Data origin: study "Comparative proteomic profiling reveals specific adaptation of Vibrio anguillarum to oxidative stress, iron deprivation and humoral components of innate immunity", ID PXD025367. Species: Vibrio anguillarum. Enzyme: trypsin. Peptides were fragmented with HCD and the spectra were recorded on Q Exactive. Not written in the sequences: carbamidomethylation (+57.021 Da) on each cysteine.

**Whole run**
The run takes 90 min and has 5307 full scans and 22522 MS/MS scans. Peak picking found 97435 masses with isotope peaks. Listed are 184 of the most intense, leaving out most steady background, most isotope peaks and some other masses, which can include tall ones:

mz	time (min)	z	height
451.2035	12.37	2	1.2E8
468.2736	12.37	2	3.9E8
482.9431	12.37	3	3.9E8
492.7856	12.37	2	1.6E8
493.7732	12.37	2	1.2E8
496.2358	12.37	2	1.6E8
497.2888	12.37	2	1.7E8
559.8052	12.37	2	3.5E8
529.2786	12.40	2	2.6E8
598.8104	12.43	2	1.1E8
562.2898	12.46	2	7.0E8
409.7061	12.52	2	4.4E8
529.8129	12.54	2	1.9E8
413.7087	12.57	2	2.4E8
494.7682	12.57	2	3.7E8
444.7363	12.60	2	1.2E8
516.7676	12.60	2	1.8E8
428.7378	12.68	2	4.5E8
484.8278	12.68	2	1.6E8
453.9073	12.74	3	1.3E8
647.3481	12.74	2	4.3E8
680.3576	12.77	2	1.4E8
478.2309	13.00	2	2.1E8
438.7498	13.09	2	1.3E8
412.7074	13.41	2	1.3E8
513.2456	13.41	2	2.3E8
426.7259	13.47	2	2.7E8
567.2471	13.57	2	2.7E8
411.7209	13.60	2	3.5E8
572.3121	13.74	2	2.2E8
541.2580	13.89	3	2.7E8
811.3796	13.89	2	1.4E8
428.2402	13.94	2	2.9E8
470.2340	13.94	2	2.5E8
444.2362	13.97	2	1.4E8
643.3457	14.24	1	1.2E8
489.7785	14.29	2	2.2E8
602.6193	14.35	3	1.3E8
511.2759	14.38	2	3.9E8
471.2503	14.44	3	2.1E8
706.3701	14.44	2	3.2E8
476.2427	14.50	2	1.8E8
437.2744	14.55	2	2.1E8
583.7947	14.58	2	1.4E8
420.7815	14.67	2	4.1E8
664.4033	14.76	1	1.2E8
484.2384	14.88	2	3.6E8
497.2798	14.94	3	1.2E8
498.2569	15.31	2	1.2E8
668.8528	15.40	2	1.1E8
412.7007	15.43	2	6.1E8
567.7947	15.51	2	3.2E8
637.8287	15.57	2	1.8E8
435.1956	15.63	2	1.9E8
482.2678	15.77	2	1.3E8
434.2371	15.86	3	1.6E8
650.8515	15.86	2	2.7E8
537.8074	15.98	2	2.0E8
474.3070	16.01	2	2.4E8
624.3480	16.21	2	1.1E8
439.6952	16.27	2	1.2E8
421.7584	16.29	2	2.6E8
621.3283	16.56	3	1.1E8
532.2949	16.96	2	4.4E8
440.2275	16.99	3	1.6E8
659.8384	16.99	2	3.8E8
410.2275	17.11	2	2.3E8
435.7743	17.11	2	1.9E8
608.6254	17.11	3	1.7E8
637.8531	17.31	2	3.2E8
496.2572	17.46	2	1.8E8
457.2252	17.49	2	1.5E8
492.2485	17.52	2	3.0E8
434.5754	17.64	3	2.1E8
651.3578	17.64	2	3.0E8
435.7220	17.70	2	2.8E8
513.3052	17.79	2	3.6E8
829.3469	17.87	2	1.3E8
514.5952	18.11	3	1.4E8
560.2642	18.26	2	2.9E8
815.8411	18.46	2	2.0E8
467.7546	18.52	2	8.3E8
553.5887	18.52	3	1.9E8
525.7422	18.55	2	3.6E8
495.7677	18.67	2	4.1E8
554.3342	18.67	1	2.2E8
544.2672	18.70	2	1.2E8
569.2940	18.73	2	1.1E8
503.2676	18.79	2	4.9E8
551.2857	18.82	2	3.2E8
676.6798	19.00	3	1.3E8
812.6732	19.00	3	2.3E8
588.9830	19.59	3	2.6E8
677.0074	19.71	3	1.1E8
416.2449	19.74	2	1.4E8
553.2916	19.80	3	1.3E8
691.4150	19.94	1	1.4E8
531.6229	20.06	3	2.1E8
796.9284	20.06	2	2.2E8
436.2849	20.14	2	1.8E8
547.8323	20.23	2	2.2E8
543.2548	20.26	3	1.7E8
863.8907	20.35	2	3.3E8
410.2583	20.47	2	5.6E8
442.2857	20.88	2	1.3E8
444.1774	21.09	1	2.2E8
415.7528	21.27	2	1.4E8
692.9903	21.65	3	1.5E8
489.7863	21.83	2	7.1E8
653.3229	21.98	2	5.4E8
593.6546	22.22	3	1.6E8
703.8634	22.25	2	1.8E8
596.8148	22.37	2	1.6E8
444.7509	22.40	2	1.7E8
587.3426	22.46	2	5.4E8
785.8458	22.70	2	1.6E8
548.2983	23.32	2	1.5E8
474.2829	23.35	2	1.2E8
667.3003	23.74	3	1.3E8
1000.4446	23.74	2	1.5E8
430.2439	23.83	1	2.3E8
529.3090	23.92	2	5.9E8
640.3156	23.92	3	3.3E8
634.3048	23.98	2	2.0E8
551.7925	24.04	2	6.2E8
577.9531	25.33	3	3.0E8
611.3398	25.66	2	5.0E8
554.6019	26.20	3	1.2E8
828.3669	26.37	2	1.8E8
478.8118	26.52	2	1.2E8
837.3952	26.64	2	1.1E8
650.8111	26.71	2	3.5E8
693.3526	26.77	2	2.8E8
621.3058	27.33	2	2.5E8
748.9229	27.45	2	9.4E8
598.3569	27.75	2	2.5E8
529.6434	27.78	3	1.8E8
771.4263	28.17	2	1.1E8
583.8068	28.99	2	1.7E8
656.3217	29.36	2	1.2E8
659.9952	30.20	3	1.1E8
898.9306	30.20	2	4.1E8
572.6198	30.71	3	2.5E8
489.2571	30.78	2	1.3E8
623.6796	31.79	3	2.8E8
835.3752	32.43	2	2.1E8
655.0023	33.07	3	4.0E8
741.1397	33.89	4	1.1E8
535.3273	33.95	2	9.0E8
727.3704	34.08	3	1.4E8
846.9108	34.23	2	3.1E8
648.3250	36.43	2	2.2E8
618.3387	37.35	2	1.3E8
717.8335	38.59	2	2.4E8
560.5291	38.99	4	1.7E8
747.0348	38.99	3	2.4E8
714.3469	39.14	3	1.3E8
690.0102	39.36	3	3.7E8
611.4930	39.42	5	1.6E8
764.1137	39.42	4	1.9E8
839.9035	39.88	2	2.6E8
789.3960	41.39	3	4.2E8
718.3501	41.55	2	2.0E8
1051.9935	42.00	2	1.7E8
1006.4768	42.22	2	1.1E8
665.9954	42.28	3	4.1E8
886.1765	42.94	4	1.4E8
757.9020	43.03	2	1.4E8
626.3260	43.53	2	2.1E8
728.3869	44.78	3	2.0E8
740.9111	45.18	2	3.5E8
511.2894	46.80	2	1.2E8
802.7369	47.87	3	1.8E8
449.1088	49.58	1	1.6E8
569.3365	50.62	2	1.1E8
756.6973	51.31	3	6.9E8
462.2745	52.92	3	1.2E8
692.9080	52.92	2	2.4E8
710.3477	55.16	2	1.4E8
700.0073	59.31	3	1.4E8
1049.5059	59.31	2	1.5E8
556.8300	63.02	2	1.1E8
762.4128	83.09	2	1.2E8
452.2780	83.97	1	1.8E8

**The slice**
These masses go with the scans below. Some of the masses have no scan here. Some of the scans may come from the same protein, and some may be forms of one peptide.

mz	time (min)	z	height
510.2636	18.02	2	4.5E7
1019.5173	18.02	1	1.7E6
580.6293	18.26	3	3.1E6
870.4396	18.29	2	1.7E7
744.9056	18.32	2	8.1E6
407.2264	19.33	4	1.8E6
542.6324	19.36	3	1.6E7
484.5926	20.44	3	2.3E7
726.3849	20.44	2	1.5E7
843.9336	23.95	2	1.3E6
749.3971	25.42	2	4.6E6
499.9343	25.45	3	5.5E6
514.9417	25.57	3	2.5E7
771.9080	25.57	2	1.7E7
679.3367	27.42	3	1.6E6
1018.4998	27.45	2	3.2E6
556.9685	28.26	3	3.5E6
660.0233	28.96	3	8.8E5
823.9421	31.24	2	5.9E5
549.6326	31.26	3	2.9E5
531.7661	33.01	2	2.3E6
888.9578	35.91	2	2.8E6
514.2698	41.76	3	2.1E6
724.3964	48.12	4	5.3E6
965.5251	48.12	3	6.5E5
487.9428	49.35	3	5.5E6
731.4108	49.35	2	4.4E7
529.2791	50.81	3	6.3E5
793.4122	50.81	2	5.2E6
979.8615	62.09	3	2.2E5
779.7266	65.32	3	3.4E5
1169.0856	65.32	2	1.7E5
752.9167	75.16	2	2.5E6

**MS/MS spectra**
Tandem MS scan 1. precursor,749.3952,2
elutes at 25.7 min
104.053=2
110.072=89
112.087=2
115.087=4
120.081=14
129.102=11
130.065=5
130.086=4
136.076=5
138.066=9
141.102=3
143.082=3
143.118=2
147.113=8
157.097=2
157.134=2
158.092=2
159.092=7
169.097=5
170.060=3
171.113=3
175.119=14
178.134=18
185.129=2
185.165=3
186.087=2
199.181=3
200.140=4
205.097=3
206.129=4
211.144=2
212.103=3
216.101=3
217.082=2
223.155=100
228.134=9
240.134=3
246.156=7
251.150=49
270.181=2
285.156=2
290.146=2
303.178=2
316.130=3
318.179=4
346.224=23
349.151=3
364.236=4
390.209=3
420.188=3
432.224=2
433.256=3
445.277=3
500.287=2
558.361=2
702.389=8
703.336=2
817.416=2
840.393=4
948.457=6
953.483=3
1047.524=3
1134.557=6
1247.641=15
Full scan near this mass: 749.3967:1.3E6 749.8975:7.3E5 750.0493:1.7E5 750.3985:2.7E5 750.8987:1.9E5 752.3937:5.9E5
Rank 1: HILSVMDQAISGAR
How sure: high
From: Polyribonucleotide nucleotidyltransferase (pnp, A0ABR9Z6Z0)
Annotation:
* 104.053 = immonium M
* 110.072 = immonium H
* 112.087 = immonium R-NH3
* 157.134 = internal-AI-CO
* 158.092 = y1-NH3
* 175.119 = y1
* 185.129 = internal-AI
* 223.155 = a2
* 246.156 = y2
* 251.150 = b2
* 303.178 = y3
* 346.224 = b3-H2O
* 364.236 = b3
* 390.209 = y4
* 433.256 = b4-H2O
* 702.389 = y7
* 817.416 = y8
* 948.457 = y9
* 1047.524 = y10
* 1134.557 = y11
* 1247.641 = y12

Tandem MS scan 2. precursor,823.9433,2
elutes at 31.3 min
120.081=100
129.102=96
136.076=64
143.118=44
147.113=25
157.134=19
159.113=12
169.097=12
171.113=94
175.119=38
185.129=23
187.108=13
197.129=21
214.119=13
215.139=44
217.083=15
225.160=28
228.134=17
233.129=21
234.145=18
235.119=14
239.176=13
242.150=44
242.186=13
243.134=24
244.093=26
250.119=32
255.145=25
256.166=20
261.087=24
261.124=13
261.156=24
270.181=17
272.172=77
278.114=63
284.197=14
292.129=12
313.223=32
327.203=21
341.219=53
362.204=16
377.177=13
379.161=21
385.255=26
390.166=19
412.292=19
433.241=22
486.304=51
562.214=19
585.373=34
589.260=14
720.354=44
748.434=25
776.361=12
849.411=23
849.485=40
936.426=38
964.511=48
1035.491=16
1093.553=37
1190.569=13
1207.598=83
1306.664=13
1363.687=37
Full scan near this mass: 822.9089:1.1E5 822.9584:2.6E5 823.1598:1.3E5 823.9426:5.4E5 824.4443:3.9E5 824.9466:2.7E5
Rank 1: VALGVNEDTYVTLPR
How sure: high
From: serine-type D-Ala-D-Ala carboxypeptidase (EAY07_16690, A0AAW4AJ66)
Annotation:
* 136.076 = immonium Y
* 143.118 = a2
* 157.134 = internal-AL-CO
* 171.113 = b2
* 175.119 = y1
* 185.129 = internal-AL
* 197.129 = internal-TL-H2O
* 214.119 = internal-VN
* 215.139 = internal-TL
* 217.083 = internal-DT
* 242.150 = internal-ALG
* 244.093 = internal-NE
* 255.145 = y2-NH3
* 270.181 = internal-LGV
* 272.172 = y2
* 284.197 = b3
* 313.223 = a4
* 341.219 = b4
* 385.255 = y3
* 486.304 = y4
* 585.373 = y5
* 748.434 = y6
* 849.485 = y7
* 964.511 = y8
* 1093.553 = y9
* 1190.569 = y10-NH3
* 1207.598 = y10
* 1306.664 = y11
* 1363.687 = y12

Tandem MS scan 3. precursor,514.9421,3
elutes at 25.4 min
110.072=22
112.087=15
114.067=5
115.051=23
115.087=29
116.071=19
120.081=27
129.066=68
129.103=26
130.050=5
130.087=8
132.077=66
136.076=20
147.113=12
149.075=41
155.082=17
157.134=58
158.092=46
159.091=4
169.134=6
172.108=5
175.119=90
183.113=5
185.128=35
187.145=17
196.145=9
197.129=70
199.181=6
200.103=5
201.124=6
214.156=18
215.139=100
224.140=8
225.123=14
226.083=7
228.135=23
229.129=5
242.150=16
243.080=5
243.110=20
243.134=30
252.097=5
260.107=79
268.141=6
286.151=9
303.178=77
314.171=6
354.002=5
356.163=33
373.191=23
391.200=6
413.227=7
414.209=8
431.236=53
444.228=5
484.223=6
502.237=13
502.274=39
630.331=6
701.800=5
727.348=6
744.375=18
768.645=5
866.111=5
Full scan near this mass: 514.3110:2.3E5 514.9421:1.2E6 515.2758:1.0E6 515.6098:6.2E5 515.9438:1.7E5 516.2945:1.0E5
Rank 1: EIMQIALNQAQGAR
How sure: high
From: Polyribonucleotide nucleotidyltransferase (pnp, A0ABR9Z6Z0)
Annotation:
* 112.087 = immonium R-NH3
* 158.092 = y1-NH3
* 175.119 = y1
* 215.139 = a2
* 225.123 = b2-H2O
* 229.129 = y2-NH3
* 243.134 = b2
* 286.151 = y3-NH3
* 303.178 = y3
* 356.163 = b3-H2O
* 373.191 = internal-IMQ
* 413.227 = y4-H2O
* 414.209 = y4-NH3
* 431.236 = y4
* 444.228 = internal-MQIA
* 484.223 = b4-H2O
* 502.237 = b4
* 502.274 = y5
* 630.331 = y6
* 727.348 = y7-NH3
* 744.375 = y7

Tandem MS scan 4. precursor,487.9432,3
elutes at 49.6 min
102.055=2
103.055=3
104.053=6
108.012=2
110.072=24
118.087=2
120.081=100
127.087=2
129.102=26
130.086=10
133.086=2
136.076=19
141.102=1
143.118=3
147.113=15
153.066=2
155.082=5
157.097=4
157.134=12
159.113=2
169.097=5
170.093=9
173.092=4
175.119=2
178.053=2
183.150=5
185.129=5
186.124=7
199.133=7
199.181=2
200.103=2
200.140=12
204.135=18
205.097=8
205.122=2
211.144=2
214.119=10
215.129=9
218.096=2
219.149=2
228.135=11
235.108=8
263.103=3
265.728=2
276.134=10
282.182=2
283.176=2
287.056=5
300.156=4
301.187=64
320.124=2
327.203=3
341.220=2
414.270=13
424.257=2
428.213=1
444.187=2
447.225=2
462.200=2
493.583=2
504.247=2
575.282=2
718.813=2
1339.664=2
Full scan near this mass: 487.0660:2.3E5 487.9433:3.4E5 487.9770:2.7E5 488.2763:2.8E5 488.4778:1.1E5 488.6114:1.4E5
Rank 1: LADFGAFVNILPGK
How sure: high
From: Polyribonucleotide nucleotidyltransferase (pnp, A0ABR9Z6Z0)
Annotation:
* 120.081 = immonium F
* 127.087 = internal-PG-CO
* 129.102 = y1-H2O
* 130.086 = y1-NH3
* 147.113 = y1
* 155.082 = internal-PG
* 157.134 = a2
* 183.150 = internal-LP-CO
* 185.129 = b2
* 186.124 = y2-H2O
* 200.140 = internal-NI-CO
* 204.135 = y2
* 205.097 = internal-FG
* 211.144 = internal-LP
* 214.119 = internal-VN
* 228.135 = internal-NI
* 235.108 = internal-DF-CO
* 263.103 = internal-DF
* 276.134 = internal-FGA
* 283.176 = y3-H2O
* 300.156 = b3
* 301.187 = y3
* 320.124 = internal-DFG
* 327.203 = internal-VNI
* 341.220 = internal-NIL
* 414.270 = y4
* 447.225 = b4
* 504.247 = b5
* 575.282 = b6

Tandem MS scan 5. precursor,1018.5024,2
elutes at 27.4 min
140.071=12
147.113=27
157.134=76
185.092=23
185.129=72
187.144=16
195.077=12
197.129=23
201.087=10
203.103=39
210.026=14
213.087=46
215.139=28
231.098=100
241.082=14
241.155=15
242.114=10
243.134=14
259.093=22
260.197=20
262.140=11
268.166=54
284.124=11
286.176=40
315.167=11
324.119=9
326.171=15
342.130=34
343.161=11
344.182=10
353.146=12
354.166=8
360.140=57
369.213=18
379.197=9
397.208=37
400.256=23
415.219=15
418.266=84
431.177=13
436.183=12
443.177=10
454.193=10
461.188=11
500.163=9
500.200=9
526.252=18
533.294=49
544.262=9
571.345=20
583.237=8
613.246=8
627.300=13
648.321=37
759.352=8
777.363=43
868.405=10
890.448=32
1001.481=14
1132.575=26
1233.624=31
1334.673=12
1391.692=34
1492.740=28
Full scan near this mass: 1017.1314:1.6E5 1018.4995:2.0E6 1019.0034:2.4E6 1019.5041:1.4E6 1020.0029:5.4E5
Rank 1: ALTEETGTTIEIEDDGTIK
How sure: high
From: Polyribonucleotide nucleotidyltransferase (pnp, A0ABR9Z6Z0)
Annotation:
* 147.113 = y1
* 157.134 = a2
* 185.092 = internal-TT-H2O
* 185.129 = b2
* 187.144 = internal-LT-CO
* 197.129 = internal-LT-H2O
* 203.103 = internal-TT
* 213.087 = internal-TE-H2O
* 215.139 = internal-LT
* 231.098 = internal-TE
* 241.082 = internal-EE-H2O
* 243.134 = internal-IE
* 259.093 = internal-EE
* 260.197 = y2
* 268.166 = b3-H2O
* 286.176 = b3
* 326.171 = internal-LTE-H2O
* 342.130 = internal-TEE-H2O
* 344.182 = internal-LTE
* 360.140 = internal-TEE
* 397.208 = b4-H2O
* 400.256 = y4-H2O
* 415.219 = b4
* 418.266 = y4
* 461.188 = internal-TEET
* 526.252 = b5-H2O
* 533.294 = y5
* 544.262 = b5
* 627.300 = b6-H2O
* 648.321 = y6
* 759.352 = y7-H2O
* 777.363 = y7
* 890.448 = y8
* 1001.481 = y9-H2O
* 1132.575 = y10
* 1233.624 = y11
* 1334.673 = y12
* 1391.692 = y13
* 1492.740 = y14

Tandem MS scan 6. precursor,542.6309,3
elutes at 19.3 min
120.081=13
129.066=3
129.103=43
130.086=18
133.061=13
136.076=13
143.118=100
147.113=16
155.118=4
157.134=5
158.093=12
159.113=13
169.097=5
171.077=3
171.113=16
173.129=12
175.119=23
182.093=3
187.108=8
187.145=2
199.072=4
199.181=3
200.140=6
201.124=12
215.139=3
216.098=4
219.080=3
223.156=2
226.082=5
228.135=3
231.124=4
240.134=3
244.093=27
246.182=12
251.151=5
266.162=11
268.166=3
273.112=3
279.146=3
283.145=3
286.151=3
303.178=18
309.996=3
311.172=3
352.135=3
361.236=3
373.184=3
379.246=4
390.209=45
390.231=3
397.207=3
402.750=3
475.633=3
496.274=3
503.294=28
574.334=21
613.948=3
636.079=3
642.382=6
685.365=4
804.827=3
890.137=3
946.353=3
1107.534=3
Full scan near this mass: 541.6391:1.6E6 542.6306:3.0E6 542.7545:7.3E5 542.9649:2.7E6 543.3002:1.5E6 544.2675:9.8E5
Against scan 1, this peptide measures about 128.10 Da heavier. The peaks in common include scan 1's y1, y3 and y4. Shifted by that mass: that scan's b2 to 379.246 (b3 here).
Rank 1: KHILSVMDQAISGAR
How sure: high
From: Polyribonucleotide nucleotidyltransferase (pnp, A0ABR9Z6Z0)
Annotation:
* 158.093 = y1-NH3
* 175.119 = y1
* 216.098 = internal-SGA
* 266.162 = b2
* 286.151 = y3-NH3
* 303.178 = y3
* 361.236 = b3-H2O
* 373.184 = y4-NH3
* 379.246 = b3
* 390.209 = y4
* 503.294 = y5
* 574.334 = y6
* 685.365 = y7-NH3

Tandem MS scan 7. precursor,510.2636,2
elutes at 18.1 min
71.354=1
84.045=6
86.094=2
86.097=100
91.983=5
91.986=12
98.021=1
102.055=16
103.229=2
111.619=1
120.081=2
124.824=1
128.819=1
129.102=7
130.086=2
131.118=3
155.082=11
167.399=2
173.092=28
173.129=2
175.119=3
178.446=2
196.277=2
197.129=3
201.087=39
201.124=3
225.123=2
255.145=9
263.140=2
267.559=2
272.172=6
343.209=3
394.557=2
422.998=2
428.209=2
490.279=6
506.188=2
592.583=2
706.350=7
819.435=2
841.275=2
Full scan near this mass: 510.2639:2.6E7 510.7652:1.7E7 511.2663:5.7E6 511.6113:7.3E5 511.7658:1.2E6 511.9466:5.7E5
Rank 1: AEISEFAPR
How sure: high
From: Polyribonucleotide nucleotidyltransferase (pnp, A0ABR9Z6Z0)
Annotation:
* 84.045 = immonium E-H2O
* 86.097 = immonium L/I
* 102.055 = immonium E
* 120.081 = immonium F
* 173.092 = a2
* 173.129 = internal-IS-CO
* 175.119 = y1
* 201.087 = b2
* 201.124 = internal-IS
* 255.145 = y2-NH3
* 272.172 = y2
* 343.209 = y3
* 490.279 = y4
* 706.350 = y6
* 819.435 = y7

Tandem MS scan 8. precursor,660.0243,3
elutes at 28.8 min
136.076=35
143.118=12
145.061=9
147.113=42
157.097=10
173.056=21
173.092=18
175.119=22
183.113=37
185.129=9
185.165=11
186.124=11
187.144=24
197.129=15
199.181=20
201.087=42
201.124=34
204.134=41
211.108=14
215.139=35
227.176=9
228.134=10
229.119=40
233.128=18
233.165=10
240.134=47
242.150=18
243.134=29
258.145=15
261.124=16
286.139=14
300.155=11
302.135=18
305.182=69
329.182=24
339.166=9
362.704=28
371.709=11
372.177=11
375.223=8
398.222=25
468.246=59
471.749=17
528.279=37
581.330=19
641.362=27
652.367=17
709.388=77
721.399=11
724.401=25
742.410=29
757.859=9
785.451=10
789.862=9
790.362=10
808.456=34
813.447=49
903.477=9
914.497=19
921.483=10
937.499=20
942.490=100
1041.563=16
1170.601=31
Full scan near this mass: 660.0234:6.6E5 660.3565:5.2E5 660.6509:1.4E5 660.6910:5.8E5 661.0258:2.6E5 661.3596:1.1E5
Rank 1: RIEEITAEVEVGAIYTGK
How sure: high
From: Polyribonucleotide nucleotidyltransferase (pnp, A0ABR9Z6Z0)
Annotation:
* 136.076 = immonium Y
* 147.113 = y1
* 157.097 = internal-VG
* 173.092 = internal-TA
* 185.129 = internal-AI
* 186.124 = y2-H2O
* 187.144 = internal-IT-CO
* 197.129 = internal-IT-H2O
* 201.087 = internal-AE
* 201.124 = internal-EV-CO
* 204.134 = y2
* 211.108 = internal-EV-H2O
* 215.139 = internal-IT
* 228.134 = internal-VGA
* 229.119 = internal-EV
* 242.150 = internal-GAI
* 243.134 = internal-IE
* 286.139 = internal-EVG
* 300.155 = internal-AEV
* 302.135 = internal-TAE
* 305.182 = y3
* 362.704 = b6-H2O++
* 371.709 = b6++
* 372.177 = internal-IEE
* 398.222 = b7-H2O++
* 468.246 = y4
* 471.749 = b8++
* 528.279 = b4
* 581.330 = y5
* 641.362 = b5
* 652.367 = y6
* 709.388 = y7
* 724.401 = b6-H2O
* 742.410 = b6
* 785.451 = a7
* 808.456 = y8
* 813.447 = b7
* 914.497 = a8
* 937.499 = y9
* 942.490 = b8
* 1041.563 = b9
* 1170.601 = b10

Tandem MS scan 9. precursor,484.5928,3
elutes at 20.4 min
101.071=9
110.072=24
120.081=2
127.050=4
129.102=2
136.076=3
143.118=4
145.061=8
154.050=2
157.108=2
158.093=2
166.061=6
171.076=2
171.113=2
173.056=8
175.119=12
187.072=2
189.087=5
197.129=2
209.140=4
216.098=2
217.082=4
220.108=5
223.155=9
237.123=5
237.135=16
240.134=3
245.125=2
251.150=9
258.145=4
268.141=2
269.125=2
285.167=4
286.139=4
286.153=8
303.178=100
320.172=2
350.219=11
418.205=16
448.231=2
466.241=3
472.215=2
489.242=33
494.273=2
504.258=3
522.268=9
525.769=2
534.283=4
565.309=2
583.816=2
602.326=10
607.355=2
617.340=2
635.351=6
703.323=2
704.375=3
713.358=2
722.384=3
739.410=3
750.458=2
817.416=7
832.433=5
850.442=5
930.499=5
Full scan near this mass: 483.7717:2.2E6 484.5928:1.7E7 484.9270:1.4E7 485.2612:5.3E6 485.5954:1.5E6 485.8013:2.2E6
Rank 1: DGLVHISQIADQR
How sure: high
From: Polyribonucleotide nucleotidyltransferase (pnp, A0ABR9Z6Z0)
Annotation:
* 101.071 = immonium Q
* 110.072 = immonium H
* 143.118 = internal-GL-CO
* 145.061 = a2
* 157.108 = y1-H2O
* 158.093 = y1-NH3
* 171.113 = internal-GL
* 173.056 = b2
* 175.119 = y1
* 187.072 = internal-AD
* 209.140 = internal-VH-CO
* 216.098 = internal-SQ
* 223.155 = internal-HI-CO
* 237.135 = internal-VH
* 245.125 = y4++
* 251.150 = internal-HI
* 258.145 = a3
* 285.167 = y2-H2O
* 286.139 = b3
* 286.153 = y2-NH3
* 303.178 = y2
* 350.219 = internal-LVH
* 418.205 = y3
* 466.241 = internal-HISQ
* 472.215 = y4-NH3
* 489.242 = y4
* 494.273 = a5
* 504.258 = b5-H2O
* 522.268 = b5
* 525.769 = y9-NH3++
* 534.283 = y9++
* 583.816 = y10++
* 602.326 = y5
* 607.355 = a6
* 617.340 = b6-H2O
* 635.351 = b6
* 704.375 = b7-H2O
* 713.358 = y6-NH3
* 722.384 = b7
* 817.416 = y7
* 832.433 = b8-H2O
* 850.442 = b8
* 930.499 = y8

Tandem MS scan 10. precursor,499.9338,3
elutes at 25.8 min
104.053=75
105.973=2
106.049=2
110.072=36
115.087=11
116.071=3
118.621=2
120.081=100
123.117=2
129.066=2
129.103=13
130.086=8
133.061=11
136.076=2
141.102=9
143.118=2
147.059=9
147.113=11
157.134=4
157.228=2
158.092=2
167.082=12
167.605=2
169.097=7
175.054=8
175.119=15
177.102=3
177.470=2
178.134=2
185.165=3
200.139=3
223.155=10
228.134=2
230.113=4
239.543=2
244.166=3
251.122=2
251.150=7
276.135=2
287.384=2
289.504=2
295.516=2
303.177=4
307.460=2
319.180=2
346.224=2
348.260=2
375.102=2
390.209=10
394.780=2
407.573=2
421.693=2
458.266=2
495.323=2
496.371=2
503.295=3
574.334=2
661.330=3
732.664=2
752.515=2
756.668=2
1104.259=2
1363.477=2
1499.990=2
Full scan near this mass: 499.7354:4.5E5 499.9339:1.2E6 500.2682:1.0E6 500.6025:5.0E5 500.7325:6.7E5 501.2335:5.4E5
Same neutral mass as scan 1, in a different charge state and at about the same time. Shared peaks include that scan's b2, y1, y3 and y4.
Rank 1: HILSVMDQAISGAR
How sure: fairly high
From: Polyribonucleotide nucleotidyltransferase (pnp, A0ABR9Z6Z0)
Annotation:
* 104.053 = immonium M
* 110.072 = immonium H
* 158.092 = y1-NH3
* 175.119 = y1
* 223.155 = a2
* 251.150 = b2
* 303.177 = y3
* 346.224 = b3-H2O
* 390.209 = y4
* 503.295 = y5
* 574.334 = y6

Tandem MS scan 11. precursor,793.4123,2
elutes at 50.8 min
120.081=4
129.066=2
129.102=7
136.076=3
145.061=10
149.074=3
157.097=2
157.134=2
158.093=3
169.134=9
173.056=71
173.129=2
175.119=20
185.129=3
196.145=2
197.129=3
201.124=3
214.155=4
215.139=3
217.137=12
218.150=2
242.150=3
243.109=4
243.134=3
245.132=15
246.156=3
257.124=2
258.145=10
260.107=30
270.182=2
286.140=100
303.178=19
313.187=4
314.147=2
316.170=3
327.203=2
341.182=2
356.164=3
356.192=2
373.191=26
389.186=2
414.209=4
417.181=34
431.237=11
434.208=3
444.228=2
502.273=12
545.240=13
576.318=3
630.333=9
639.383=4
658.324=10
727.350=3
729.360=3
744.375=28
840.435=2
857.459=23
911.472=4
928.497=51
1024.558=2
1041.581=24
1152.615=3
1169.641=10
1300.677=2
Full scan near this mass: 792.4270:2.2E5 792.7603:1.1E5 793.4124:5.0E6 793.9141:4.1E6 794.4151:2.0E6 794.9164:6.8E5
Against scan 3, this peptide measures about 43.01 Da heavier. The peaks in common include scan 3's y1, y3, y4, y5, y6 and y7. Moved by the same mass: scan 3's b2 to 286.140, b4 to 545.240.
Rank 1: (carb)-EIMQIALNQAQGAR
How sure: fairly high
From: Polyribonucleotide nucleotidyltransferase (pnp, A0ABR9Z6Z0)
Annotation:
* 129.066 = internal-GA
* 145.061 = a1
* 157.134 = internal-IA-CO
* 158.093 = y1-NH3
* 173.056 = b1
* 175.119 = y1
* 185.129 = internal-IA
* 214.155 = internal-QI-CO
* 217.137 = internal-IM-CO
* 242.150 = internal-QI
* 243.109 = internal-NQ
* 245.132 = internal-IM
* 246.156 = y2
* 257.124 = internal-AQG
* 258.145 = a2
* 260.107 = internal-MQ
* 286.140 = b2
* 303.178 = y3
* 313.187 = internal-QIA
* 314.147 = internal-NQA
* 356.192 = internal-LNQ
* 373.191 = internal-IMQ
* 389.186 = a3
* 414.209 = y4-NH3
* 417.181 = b3
* 431.237 = y4
* 444.228 = internal-MQIA
* 502.273 = y5
* 545.240 = b4
* 630.333 = y6
* 658.324 = b5
* 727.350 = y7-NH3
* 729.360 = b6
* 744.375 = y7
* 840.435 = y8-NH3
* 857.459 = y8
* 911.472 = y9-NH3
* 928.497 = y9
* 1024.558 = y10-NH3
* 1041.581 = y10
* 1152.615 = y11-NH3
* 1169.641 = y11
* 1300.677 = y12

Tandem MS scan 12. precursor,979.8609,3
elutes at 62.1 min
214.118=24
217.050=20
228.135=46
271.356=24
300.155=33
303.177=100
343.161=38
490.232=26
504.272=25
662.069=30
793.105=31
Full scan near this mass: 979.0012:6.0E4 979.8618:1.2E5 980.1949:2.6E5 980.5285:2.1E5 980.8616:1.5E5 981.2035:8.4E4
Rank 1: (carb)-LADFGAFVNILPGKDGLVHISQIADQR
How sure: low
From: Polyribonucleotide nucleotidyltransferase (pnp, A0ABR9Z6Z0), if the peptide is right
Annotation:
* 214.118 = internal-VN
* 228.135 = b2
* 300.155 = internal-IAD
* 303.177 = y2
* 343.161 = b3
* 490.232 = b4

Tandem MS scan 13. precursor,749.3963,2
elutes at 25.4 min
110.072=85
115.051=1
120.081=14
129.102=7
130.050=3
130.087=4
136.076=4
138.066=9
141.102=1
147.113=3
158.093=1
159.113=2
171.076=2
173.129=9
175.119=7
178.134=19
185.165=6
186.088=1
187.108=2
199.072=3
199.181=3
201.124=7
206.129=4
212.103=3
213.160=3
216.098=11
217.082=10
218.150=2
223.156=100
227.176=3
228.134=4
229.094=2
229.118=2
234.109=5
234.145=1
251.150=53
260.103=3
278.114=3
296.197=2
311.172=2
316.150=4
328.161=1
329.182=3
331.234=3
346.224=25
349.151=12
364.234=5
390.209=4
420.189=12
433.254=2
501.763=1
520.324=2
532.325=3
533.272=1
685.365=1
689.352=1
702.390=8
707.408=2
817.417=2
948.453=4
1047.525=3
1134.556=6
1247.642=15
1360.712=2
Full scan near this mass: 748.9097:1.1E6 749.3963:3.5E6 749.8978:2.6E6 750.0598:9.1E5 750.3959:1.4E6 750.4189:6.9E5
Same neutral mass as scan 10, at another charge and at about the same time. Shared peaks include that scan's b2, y1 and y4.
Rank 1: HILSVMDQAISGAR
How sure: high
From: Polyribonucleotide nucleotidyltransferase (pnp, A0ABR9Z6Z0)
Annotation:
* 110.072 = immonium H
* 158.093 = y1-NH3
* 159.113 = internal-SV-CO
* 173.129 = internal-LS-CO
* 175.119 = y1
* 187.108 = internal-SV
* 199.181 = internal-IL-CO
* 201.124 = internal-LS
* 216.098 = internal-SGA
* 223.156 = a2
* 227.176 = internal-IL
* 251.150 = b2
* 329.182 = internal-AISG
* 346.224 = b3-H2O
* 364.234 = b3
* 390.209 = y4
* 433.254 = b4-H2O
* 532.325 = b5-H2O
* 685.365 = y7-NH3
* 702.390 = y7
* 817.417 = y8
* 948.453 = y9
* 1047.525 = y10
* 1134.556 = y11
* 1247.642 = y12

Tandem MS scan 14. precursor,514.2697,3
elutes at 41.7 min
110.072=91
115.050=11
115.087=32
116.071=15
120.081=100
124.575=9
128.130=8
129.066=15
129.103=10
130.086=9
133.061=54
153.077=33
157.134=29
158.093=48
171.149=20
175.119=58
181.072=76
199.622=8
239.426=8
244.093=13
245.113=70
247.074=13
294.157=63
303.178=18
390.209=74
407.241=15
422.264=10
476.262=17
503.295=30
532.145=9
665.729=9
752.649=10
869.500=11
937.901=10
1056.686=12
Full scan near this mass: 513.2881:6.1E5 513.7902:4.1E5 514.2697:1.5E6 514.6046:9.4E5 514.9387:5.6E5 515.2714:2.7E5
Relative to scan 10, this peptide measures about 43.01 Da heavier. Shared peaks include that scan's y1, y3, y4 and y5. Shifted by that mass: scan 10's b2 to 294.157.
Rank 1: (carb)-HILSVMDQAISGAR
How sure: fairly high
From: Polyribonucleotide nucleotidyltransferase (pnp, A0ABR9Z6Z0)
Annotation:
* 110.072 = immonium H
* 129.066 = internal-GA
* 153.077 = a1
* 158.093 = y1-NH3
* 175.119 = y1
* 181.072 = b1
* 244.093 = internal-DQ
* 247.074 = internal-MD
* 294.157 = b2
* 303.178 = y3
* 390.209 = y4
* 407.241 = b3
* 476.262 = b4-H2O
* 503.295 = y5

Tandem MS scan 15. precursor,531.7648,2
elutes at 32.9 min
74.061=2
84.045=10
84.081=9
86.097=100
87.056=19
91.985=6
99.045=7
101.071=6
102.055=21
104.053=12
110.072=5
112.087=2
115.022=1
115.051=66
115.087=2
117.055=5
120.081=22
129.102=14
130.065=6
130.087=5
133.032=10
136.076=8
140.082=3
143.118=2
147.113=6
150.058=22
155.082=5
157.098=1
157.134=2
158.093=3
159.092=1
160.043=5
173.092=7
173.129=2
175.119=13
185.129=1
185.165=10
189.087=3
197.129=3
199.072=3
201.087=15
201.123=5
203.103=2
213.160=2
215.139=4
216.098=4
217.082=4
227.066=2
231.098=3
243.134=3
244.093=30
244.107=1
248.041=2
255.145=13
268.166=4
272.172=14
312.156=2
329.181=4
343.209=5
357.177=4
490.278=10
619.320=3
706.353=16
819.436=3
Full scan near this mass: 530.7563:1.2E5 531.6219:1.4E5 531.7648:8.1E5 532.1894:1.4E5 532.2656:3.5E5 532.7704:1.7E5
Compared with scan 7, the neutral mass is about 43.00 Da heavier. The peaks in common include that scan's y1, y2, y3, y4, y6 and y7. Shifted by that mass: that scan's b2 to 244.093.
Rank 1: (carb)-AEISEFAPR
How sure: fairly high
From: Polyribonucleotide nucleotidyltransferase (pnp, A0ABR9Z6Z0)
Annotation:
* 84.045 = immonium E-H2O
* 86.097 = immonium L/I
* 87.056 = a1
* 102.055 = immonium E
* 112.087 = immonium R-NH3
* 115.051 = b1
* 120.081 = immonium F
* 158.093 = y1-NH3
* 173.129 = internal-IS-CO
* 175.119 = y1
* 189.087 = internal-SE-CO
* 199.072 = internal-SE-H2O
* 201.123 = internal-IS
* 215.139 = internal-EI-CO
* 216.098 = a2
* 217.082 = internal-SE
* 243.134 = internal-EI
* 244.093 = b2
* 255.145 = y2-NH3
* 272.172 = y2
* 329.181 = a3
* 343.209 = y3
* 357.177 = b3
* 490.278 = y4
* 619.320 = y5
* 706.353 = y6
* 819.436 = y7

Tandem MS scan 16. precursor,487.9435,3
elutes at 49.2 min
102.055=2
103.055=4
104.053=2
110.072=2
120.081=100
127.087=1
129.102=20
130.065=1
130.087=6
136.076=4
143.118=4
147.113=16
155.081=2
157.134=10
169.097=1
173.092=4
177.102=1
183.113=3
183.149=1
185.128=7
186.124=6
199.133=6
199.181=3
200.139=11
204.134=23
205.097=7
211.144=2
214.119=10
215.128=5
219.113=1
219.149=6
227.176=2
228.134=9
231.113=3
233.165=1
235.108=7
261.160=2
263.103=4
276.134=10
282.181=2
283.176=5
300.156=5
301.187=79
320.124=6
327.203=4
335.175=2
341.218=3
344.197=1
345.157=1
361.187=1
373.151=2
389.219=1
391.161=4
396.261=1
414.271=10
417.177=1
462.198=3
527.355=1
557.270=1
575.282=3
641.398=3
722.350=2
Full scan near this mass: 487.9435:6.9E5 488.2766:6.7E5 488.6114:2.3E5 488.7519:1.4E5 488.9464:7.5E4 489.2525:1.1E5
Same precursor as scan 4 and at about the same time. The peaks in common include scan 4's b2, b3, b6, y1, y2, y3 and y4.
Rank 1: LADFGAFVNILPGK
How sure: high
From: Polyribonucleotide nucleotidyltransferase (pnp, A0ABR9Z6Z0)
Annotation:
* 120.081 = immonium F
* 127.087 = internal-PG-CO
* 129.102 = y1-H2O
* 130.087 = y1-NH3
* 147.113 = y1
* 155.081 = internal-PG
* 157.134 = a2
* 177.102 = internal-FG-CO
* 183.149 = internal-LP-CO
* 185.128 = b2
* 186.124 = y2-H2O
* 199.181 = internal-IL-CO
* 200.139 = internal-NI-CO
* 204.134 = y2
* 205.097 = internal-FG
* 211.144 = internal-LP
* 214.119 = internal-VN
* 219.113 = internal-AF
* 227.176 = internal-IL
* 228.134 = internal-NI
* 235.108 = internal-DF-CO
* 263.103 = internal-DF
* 276.134 = internal-FGA
* 283.176 = y3-H2O
* 300.156 = b3
* 301.187 = y3
* 320.124 = internal-DFG
* 327.203 = internal-VNI
* 341.218 = internal-NIL
* 361.187 = internal-FVN
* 391.161 = internal-ADFG
* 396.261 = y4-H2O
* 414.271 = y4
* 527.355 = y5
* 557.270 = b6-H2O
* 575.282 = b6
* 641.398 = y6
* 722.350 = b7

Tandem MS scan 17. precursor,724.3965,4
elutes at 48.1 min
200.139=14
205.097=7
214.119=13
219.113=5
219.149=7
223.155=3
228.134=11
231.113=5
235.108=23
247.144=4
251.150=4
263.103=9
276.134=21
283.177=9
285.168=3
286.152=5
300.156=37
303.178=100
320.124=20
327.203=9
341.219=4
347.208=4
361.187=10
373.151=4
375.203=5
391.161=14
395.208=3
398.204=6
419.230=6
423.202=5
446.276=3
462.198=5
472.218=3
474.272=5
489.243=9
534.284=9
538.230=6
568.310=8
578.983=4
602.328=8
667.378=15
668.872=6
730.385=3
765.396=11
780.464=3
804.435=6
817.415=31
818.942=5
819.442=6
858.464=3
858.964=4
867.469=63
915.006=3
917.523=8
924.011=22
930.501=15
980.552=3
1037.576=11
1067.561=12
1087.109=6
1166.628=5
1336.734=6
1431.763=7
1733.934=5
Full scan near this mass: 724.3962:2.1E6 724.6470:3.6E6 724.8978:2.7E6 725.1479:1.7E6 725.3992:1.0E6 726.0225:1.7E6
Against scan 9, this peptide measures about 1442.80 Da heavier. Recurring here: scan 9's y2, y4, y5, y7, y8 and y9++.
Rank 1: LADFGAFVNILPGKDGLVHISQIADQR
How sure: high
From: Polyribonucleotide nucleotidyltransferase (pnp, A0ABR9Z6Z0)
Annotation:
* 200.139 = internal-NI-CO
* 205.097 = internal-FG
* 214.119 = internal-VN
* 219.113 = internal-AF
* 219.149 = internal-FV-CO
* 223.155 = internal-HI-CO
* 228.134 = internal-NI
* 235.108 = internal-DF-CO
* 247.144 = internal-FV
* 251.150 = internal-HI
* 263.103 = internal-DF
* 276.134 = internal-FGA
* 283.177 = internal-PGK
* 285.168 = y2-H2O
* 286.152 = y2-NH3
* 300.156 = b3
* 303.178 = y2
* 320.124 = internal-DFG
* 327.203 = internal-VNI
* 341.219 = internal-NIL
* 361.187 = internal-FVN
* 375.203 = internal-GAFV
* 391.161 = internal-ADFG
* 398.204 = internal-PGKD
* 423.202 = internal-FGAF
* 472.218 = y4-NH3
* 474.272 = internal-FVNI
* 489.243 = y4
* 534.284 = y9++
* 568.310 = internal-PGKDGL
* 602.328 = y5
* 668.872 = y12++
* 730.385 = y6
* 817.415 = y7
* 818.942 = y15++
* 819.442 = y15++ iso1
* 858.464 = y16-H2O++
* 858.964 = y16-NH3++
* 867.469 = y16++
* 915.006 = y17-H2O++
* 924.011 = y17++
* 930.501 = y8
* 980.552 = y18++
* 1037.576 = y19++
* 1067.561 = y9
* 1087.109 = y20++
* 1166.628 = y10
* 1336.734 = y12
* 1733.934 = y16

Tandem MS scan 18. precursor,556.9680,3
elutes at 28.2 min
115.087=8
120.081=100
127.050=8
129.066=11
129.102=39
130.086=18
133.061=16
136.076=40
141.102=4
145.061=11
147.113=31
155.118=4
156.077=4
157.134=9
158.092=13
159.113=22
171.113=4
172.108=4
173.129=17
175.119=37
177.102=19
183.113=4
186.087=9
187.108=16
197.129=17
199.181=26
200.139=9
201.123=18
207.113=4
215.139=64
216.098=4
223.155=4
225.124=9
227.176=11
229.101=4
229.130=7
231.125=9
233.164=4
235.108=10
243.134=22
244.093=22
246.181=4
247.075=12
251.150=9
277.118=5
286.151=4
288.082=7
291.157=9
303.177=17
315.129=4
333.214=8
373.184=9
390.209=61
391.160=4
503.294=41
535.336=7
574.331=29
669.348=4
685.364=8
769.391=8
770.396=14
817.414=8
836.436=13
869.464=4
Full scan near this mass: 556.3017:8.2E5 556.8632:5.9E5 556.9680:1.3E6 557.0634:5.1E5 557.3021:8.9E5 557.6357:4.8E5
Against scan 6, the neutral mass is about 43.01 Da heavier. The peaks in common include that scan's y1, y3, y4, y5 and y6.
Rank 1: (carb)-KHILSVMDQAISGAR
How sure: low
From: Polyribonucleotide nucleotidyltransferase (pnp, A0ABR9Z6Z0), if the peptide is right
Annotation:
* 158.092 = y1-NH3
* 172.108 = b1
* 175.119 = y1
* 216.098 = internal-SGA
* 229.130 = y2-NH3
* 286.151 = y3-NH3
* 291.157 = b2-H2O
* 303.177 = y3
* 315.129 = internal-DQA
* 373.184 = y4-NH3
* 390.209 = y4
* 503.294 = y5
* 535.336 = b4
* 574.331 = y6
* 685.364 = y7-NH3
* 817.414 = y8

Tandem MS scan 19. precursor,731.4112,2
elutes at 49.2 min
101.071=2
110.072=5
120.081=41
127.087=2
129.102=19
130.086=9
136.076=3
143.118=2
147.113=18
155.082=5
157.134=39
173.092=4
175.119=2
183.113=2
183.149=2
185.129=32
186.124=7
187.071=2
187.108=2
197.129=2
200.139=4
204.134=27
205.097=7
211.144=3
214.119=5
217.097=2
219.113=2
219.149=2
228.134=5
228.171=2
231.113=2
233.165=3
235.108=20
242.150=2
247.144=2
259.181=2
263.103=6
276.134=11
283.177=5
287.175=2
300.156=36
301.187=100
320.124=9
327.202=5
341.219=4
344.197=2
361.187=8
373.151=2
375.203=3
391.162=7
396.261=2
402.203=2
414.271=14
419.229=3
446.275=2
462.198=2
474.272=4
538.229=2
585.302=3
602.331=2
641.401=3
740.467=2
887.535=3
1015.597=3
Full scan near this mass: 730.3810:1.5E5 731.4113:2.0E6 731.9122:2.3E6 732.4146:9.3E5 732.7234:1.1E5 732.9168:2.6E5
Same neutral mass as scan 4, at another charge and at about the same time. The peaks in common include that scan's b2, b3, y1, y2, y3 and y4.
Rank 1: LADFGAFVNILPGK
How sure: high
From: Polyribonucleotide nucleotidyltransferase (pnp, A0ABR9Z6Z0)
Annotation:
* 120.081 = immonium F
* 127.087 = internal-PG-CO
* 129.102 = y1-H2O
* 130.086 = y1-NH3
* 147.113 = y1
* 155.082 = internal-PG
* 157.134 = a2
* 183.149 = internal-LP-CO
* 185.129 = b2
* 186.124 = y2-H2O
* 187.071 = internal-AD
* 187.108 = y2-NH3
* 200.139 = internal-NI-CO
* 204.134 = y2
* 205.097 = internal-FG
* 211.144 = internal-LP
* 214.119 = internal-VN
* 219.113 = internal-AF
* 219.149 = internal-FV-CO
* 228.134 = internal-NI
* 235.108 = internal-DF-CO
* 247.144 = internal-FV
* 263.103 = internal-DF
* 276.134 = internal-FGA
* 283.177 = y3-H2O
* 300.156 = b3
* 301.187 = y3
* 320.124 = internal-DFG
* 327.202 = internal-VNI
* 341.219 = internal-NIL
* 361.187 = internal-FVN
* 375.203 = internal-GAFV
* 391.162 = internal-ADFG
* 396.261 = y4-H2O
* 414.271 = y4
* 474.272 = internal-FVNI
* 641.401 = y6
* 740.467 = y7
* 887.535 = y8
* 1015.597 = y10

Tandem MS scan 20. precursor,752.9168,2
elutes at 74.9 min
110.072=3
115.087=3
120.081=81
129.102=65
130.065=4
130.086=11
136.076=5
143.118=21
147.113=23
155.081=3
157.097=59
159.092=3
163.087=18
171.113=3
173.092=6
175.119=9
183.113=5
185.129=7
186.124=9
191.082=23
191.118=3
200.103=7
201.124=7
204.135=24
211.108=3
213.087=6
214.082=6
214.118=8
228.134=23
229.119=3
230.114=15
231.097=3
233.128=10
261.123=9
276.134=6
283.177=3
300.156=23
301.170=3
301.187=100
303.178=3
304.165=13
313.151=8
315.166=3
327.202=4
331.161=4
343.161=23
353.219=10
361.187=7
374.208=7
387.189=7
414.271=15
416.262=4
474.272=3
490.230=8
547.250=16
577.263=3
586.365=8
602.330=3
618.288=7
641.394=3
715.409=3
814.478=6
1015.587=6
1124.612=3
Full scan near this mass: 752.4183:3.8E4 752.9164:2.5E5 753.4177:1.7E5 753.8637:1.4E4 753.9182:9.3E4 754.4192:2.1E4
Against scan 16, this peptide measures about 43.01 Da heavier. The peaks in common include scan 16's y1, y2, y3, y4 and y6. Moved by the same mass: scan 16's b2 to 228.134, b3 to 343.161, b6 to 618.288.
Rank 1: (carb)-LADFGAFVNILPGK
How sure: fairly high
From: Polyribonucleotide nucleotidyltransferase (pnp, A0ABR9Z6Z0)
Annotation:
* 120.081 = immonium F
* 129.102 = a1
* 130.086 = y1-NH3
* 147.113 = y1
* 155.081 = internal-PG
* 157.097 = b1
* 186.124 = y2-H2O
* 204.135 = y2
* 214.118 = internal-VN
* 228.134 = b2
* 276.134 = internal-FGA
* 283.177 = y3-H2O
* 301.187 = y3
* 315.166 = a3
* 327.202 = internal-VNI
* 343.161 = b3
* 361.187 = internal-FVN
* 414.271 = y4
* 474.272 = internal-FVNI
* 490.230 = b4
* 547.250 = b5
* 618.288 = b6
* 641.394 = y6
* 1015.587 = y10

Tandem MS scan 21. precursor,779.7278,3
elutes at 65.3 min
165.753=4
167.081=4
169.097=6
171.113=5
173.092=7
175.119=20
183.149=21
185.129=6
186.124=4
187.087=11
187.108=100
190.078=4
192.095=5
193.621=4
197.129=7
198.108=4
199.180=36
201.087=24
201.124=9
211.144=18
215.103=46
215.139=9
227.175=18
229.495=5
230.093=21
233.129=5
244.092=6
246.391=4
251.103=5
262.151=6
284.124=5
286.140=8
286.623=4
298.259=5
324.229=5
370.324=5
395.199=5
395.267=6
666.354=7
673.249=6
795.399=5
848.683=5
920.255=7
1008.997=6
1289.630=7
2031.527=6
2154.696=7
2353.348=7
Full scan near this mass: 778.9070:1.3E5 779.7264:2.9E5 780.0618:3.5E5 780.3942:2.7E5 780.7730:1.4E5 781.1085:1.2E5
Rank 1: DVAEYPLLALENVDEGSIFSR
How sure: fairly high
From: serine-type D-Ala-D-Ala carboxypeptidase (EAY07_16690, A0AAW4AJ66)
Annotation:
* 175.119 = y1
* 187.108 = a2
* 215.103 = b2
* 262.151 = y2
* 286.140 = b3
* 324.229 = internal-PLL
* 395.267 = internal-PLLA
* 666.354 = y6
* 795.399 = y7

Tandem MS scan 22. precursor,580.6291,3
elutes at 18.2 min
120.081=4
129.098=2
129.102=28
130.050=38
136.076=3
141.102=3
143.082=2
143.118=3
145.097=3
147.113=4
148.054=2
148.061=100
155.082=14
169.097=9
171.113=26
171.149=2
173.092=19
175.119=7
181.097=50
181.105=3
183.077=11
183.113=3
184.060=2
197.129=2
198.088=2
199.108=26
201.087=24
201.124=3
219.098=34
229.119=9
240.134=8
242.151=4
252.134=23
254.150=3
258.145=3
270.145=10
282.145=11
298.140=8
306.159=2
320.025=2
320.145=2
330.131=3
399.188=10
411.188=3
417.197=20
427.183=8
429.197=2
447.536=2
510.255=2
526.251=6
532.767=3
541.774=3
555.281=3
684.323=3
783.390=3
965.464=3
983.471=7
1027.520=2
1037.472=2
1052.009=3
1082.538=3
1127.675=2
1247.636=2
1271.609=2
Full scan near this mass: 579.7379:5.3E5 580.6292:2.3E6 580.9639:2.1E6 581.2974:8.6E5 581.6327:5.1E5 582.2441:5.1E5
Rank 1: EAVEKPAEEVVAAPTAE
How sure: high
From: Polyribonucleotide nucleotidyltransferase (pnp, A0ABR9Z6Z0)
Annotation:
* 130.050 = y1-H2O
* 141.102 = internal-PA-CO
* 143.082 = internal-AA
* 143.118 = internal-AV-CO
* 148.061 = y1
* 169.097 = internal-PA
* 171.113 = internal-AV
* 173.092 = a2
* 181.097 = internal-PT-H2O
* 183.077 = b2-H2O
* 199.108 = internal-PT
* 201.087 = b2
* 201.124 = internal-VE-CO
* 219.098 = y2
* 229.119 = internal-VE
* 240.134 = internal-AAP
* 242.151 = internal-VAA
* 258.145 = internal-EK
* 270.145 = b5-H2O++
* 282.145 = b3-H2O
* 298.140 = internal-PAE
* 320.145 = y3
* 330.131 = internal-AEE
* 399.188 = y4-H2O
* 411.188 = b4-H2O
* 417.197 = y4
* 427.183 = internal-PAEE
* 429.197 = b4
* 526.251 = internal-PAEEV
* 532.767 = b10-H2O++
* 541.774 = b10++
* 965.464 = b9-H2O
* 983.471 = b9
* 1082.538 = b10

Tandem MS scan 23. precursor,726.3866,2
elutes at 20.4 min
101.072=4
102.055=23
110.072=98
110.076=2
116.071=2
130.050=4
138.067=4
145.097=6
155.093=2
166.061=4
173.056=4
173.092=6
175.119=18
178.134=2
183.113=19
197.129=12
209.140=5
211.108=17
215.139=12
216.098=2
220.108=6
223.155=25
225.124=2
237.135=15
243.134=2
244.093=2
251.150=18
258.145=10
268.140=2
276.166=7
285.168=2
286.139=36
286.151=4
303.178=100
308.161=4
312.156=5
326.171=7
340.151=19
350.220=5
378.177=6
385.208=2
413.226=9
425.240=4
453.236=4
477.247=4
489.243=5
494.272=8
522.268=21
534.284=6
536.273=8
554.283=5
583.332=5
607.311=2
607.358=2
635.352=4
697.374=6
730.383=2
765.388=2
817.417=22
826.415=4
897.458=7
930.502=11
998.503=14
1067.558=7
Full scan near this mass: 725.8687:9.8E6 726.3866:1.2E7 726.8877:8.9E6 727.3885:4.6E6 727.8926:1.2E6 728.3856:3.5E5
The same neutral mass as scan 9, at another charge and at about the same time. The peaks in common include that scan's b5, b6, y1, y2, y4, y7, y8 and y9++.
Rank 1: DGLVHISQIADQR
How sure: high
From: Polyribonucleotide nucleotidyltransferase (pnp, A0ABR9Z6Z0)
Annotation:
* 101.072 = immonium Q
* 110.072 = immonium H
* 173.056 = b2
* 175.119 = y1
* 209.140 = internal-VH-CO
* 216.098 = internal-SQ
* 223.155 = internal-HI-CO
* 237.135 = internal-VH
* 244.093 = internal-DQ
* 251.150 = internal-HI
* 258.145 = a3
* 285.168 = y2-H2O
* 286.139 = b3
* 286.151 = y2-NH3
* 303.178 = y2
* 350.220 = internal-LVH
* 385.208 = b4
* 489.243 = y4
* 494.272 = a5
* 522.268 = b5
* 534.284 = y9++
* 607.358 = a6
* 635.352 = b6
* 730.383 = y6
* 817.417 = y7
* 930.502 = y8
* 1067.558 = y9

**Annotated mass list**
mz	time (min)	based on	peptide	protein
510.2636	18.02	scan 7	AEISEFAPR	pnp
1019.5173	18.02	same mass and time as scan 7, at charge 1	AEISEFAPR	pnp
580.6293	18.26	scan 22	EAVEKPAEEVVAAPTAE	pnp
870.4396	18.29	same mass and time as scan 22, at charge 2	EAVEKPAEEVVAAPTAE	pnp
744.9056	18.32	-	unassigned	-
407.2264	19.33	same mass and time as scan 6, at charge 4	KHILSVMDQAISGAR	pnp
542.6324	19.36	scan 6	KHILSVMDQAISGAR	pnp
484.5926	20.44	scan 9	DGLVHISQIADQR	pnp
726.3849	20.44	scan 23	DGLVHISQIADQR	pnp
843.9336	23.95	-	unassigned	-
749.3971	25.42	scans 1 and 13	HILSVMDQAISGAR	pnp
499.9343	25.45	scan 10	HILSVMDQAISGAR	pnp
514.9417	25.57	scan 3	EIMQIALNQAQGAR	pnp
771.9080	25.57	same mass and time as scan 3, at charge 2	EIMQIALNQAQGAR	pnp
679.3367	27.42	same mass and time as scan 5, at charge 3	ALTEETGTTIEIEDDGTIK	pnp
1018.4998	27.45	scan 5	ALTEETGTTIEIEDDGTIK	pnp
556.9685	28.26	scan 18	(carb)-KHILSVMDQAISGAR (uncertain)	pnp, if the peptide is right
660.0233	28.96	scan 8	RIEEITAEVEVGAIYTGK	pnp
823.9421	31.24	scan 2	VALGVNEDTYVTLPR	serine-type D-Ala-D-Ala carboxypeptidase (A0AAW4AJ66)
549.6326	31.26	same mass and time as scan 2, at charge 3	VALGVNEDTYVTLPR	serine-type D-Ala-D-Ala carboxypeptidase (A0AAW4AJ66)
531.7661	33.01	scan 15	(carb)-AEISEFAPR	pnp
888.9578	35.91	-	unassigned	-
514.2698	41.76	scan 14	(carb)-HILSVMDQAISGAR	pnp
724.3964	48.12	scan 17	LADFGAFVNILPGKDGLVHISQIADQR	pnp
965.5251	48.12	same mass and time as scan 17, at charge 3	LADFGAFVNILPGKDGLVHISQIADQR	pnp
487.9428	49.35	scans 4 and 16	LADFGAFVNILPGK	pnp
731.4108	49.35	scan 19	LADFGAFVNILPGK	pnp
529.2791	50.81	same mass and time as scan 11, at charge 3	(carb)-EIMQIALNQAQGAR	pnp
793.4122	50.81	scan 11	(carb)-EIMQIALNQAQGAR	pnp
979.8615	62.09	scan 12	(carb)-LADFGAFVNILPGKDGLVHISQIADQR (only a guess)	pnp, if the peptide is right
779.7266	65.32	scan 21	DVAEYPLLALENVDEGSIFSR	serine-type D-Ala-D-Ala carboxypeptidase (A0AAW4AJ66)
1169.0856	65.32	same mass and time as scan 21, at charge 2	DVAEYPLLALENVDEGSIFSR	serine-type D-Ala-D-Ala carboxypeptidase (A0AAW4AJ66)
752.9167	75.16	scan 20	(carb)-LADFGAFVNILPGK	pnp

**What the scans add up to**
- Scans 1, 3, 4, 5, 6, 7, 8, 9, 10, 11, 13, 14, 15, 16, 17, 19, 20, 22 and 23: 10 peptides of Polyribonucleotide nucleotidyltransferase (pnp, A0ABR9Z6Z0). These scans cover residues 518-555, 579-597, 612-629, 633-659 and 692-708 of its 708 residues. Scans 12 and 18 may belong here too.
- Scans 2 and 21: 2 peptides of serine-type D-Ala-D-Ala carboxypeptidase (EAY07_16690, A0AAW4AJ66). These scans cover residues 308-322 and 359-379 of its 392 residues.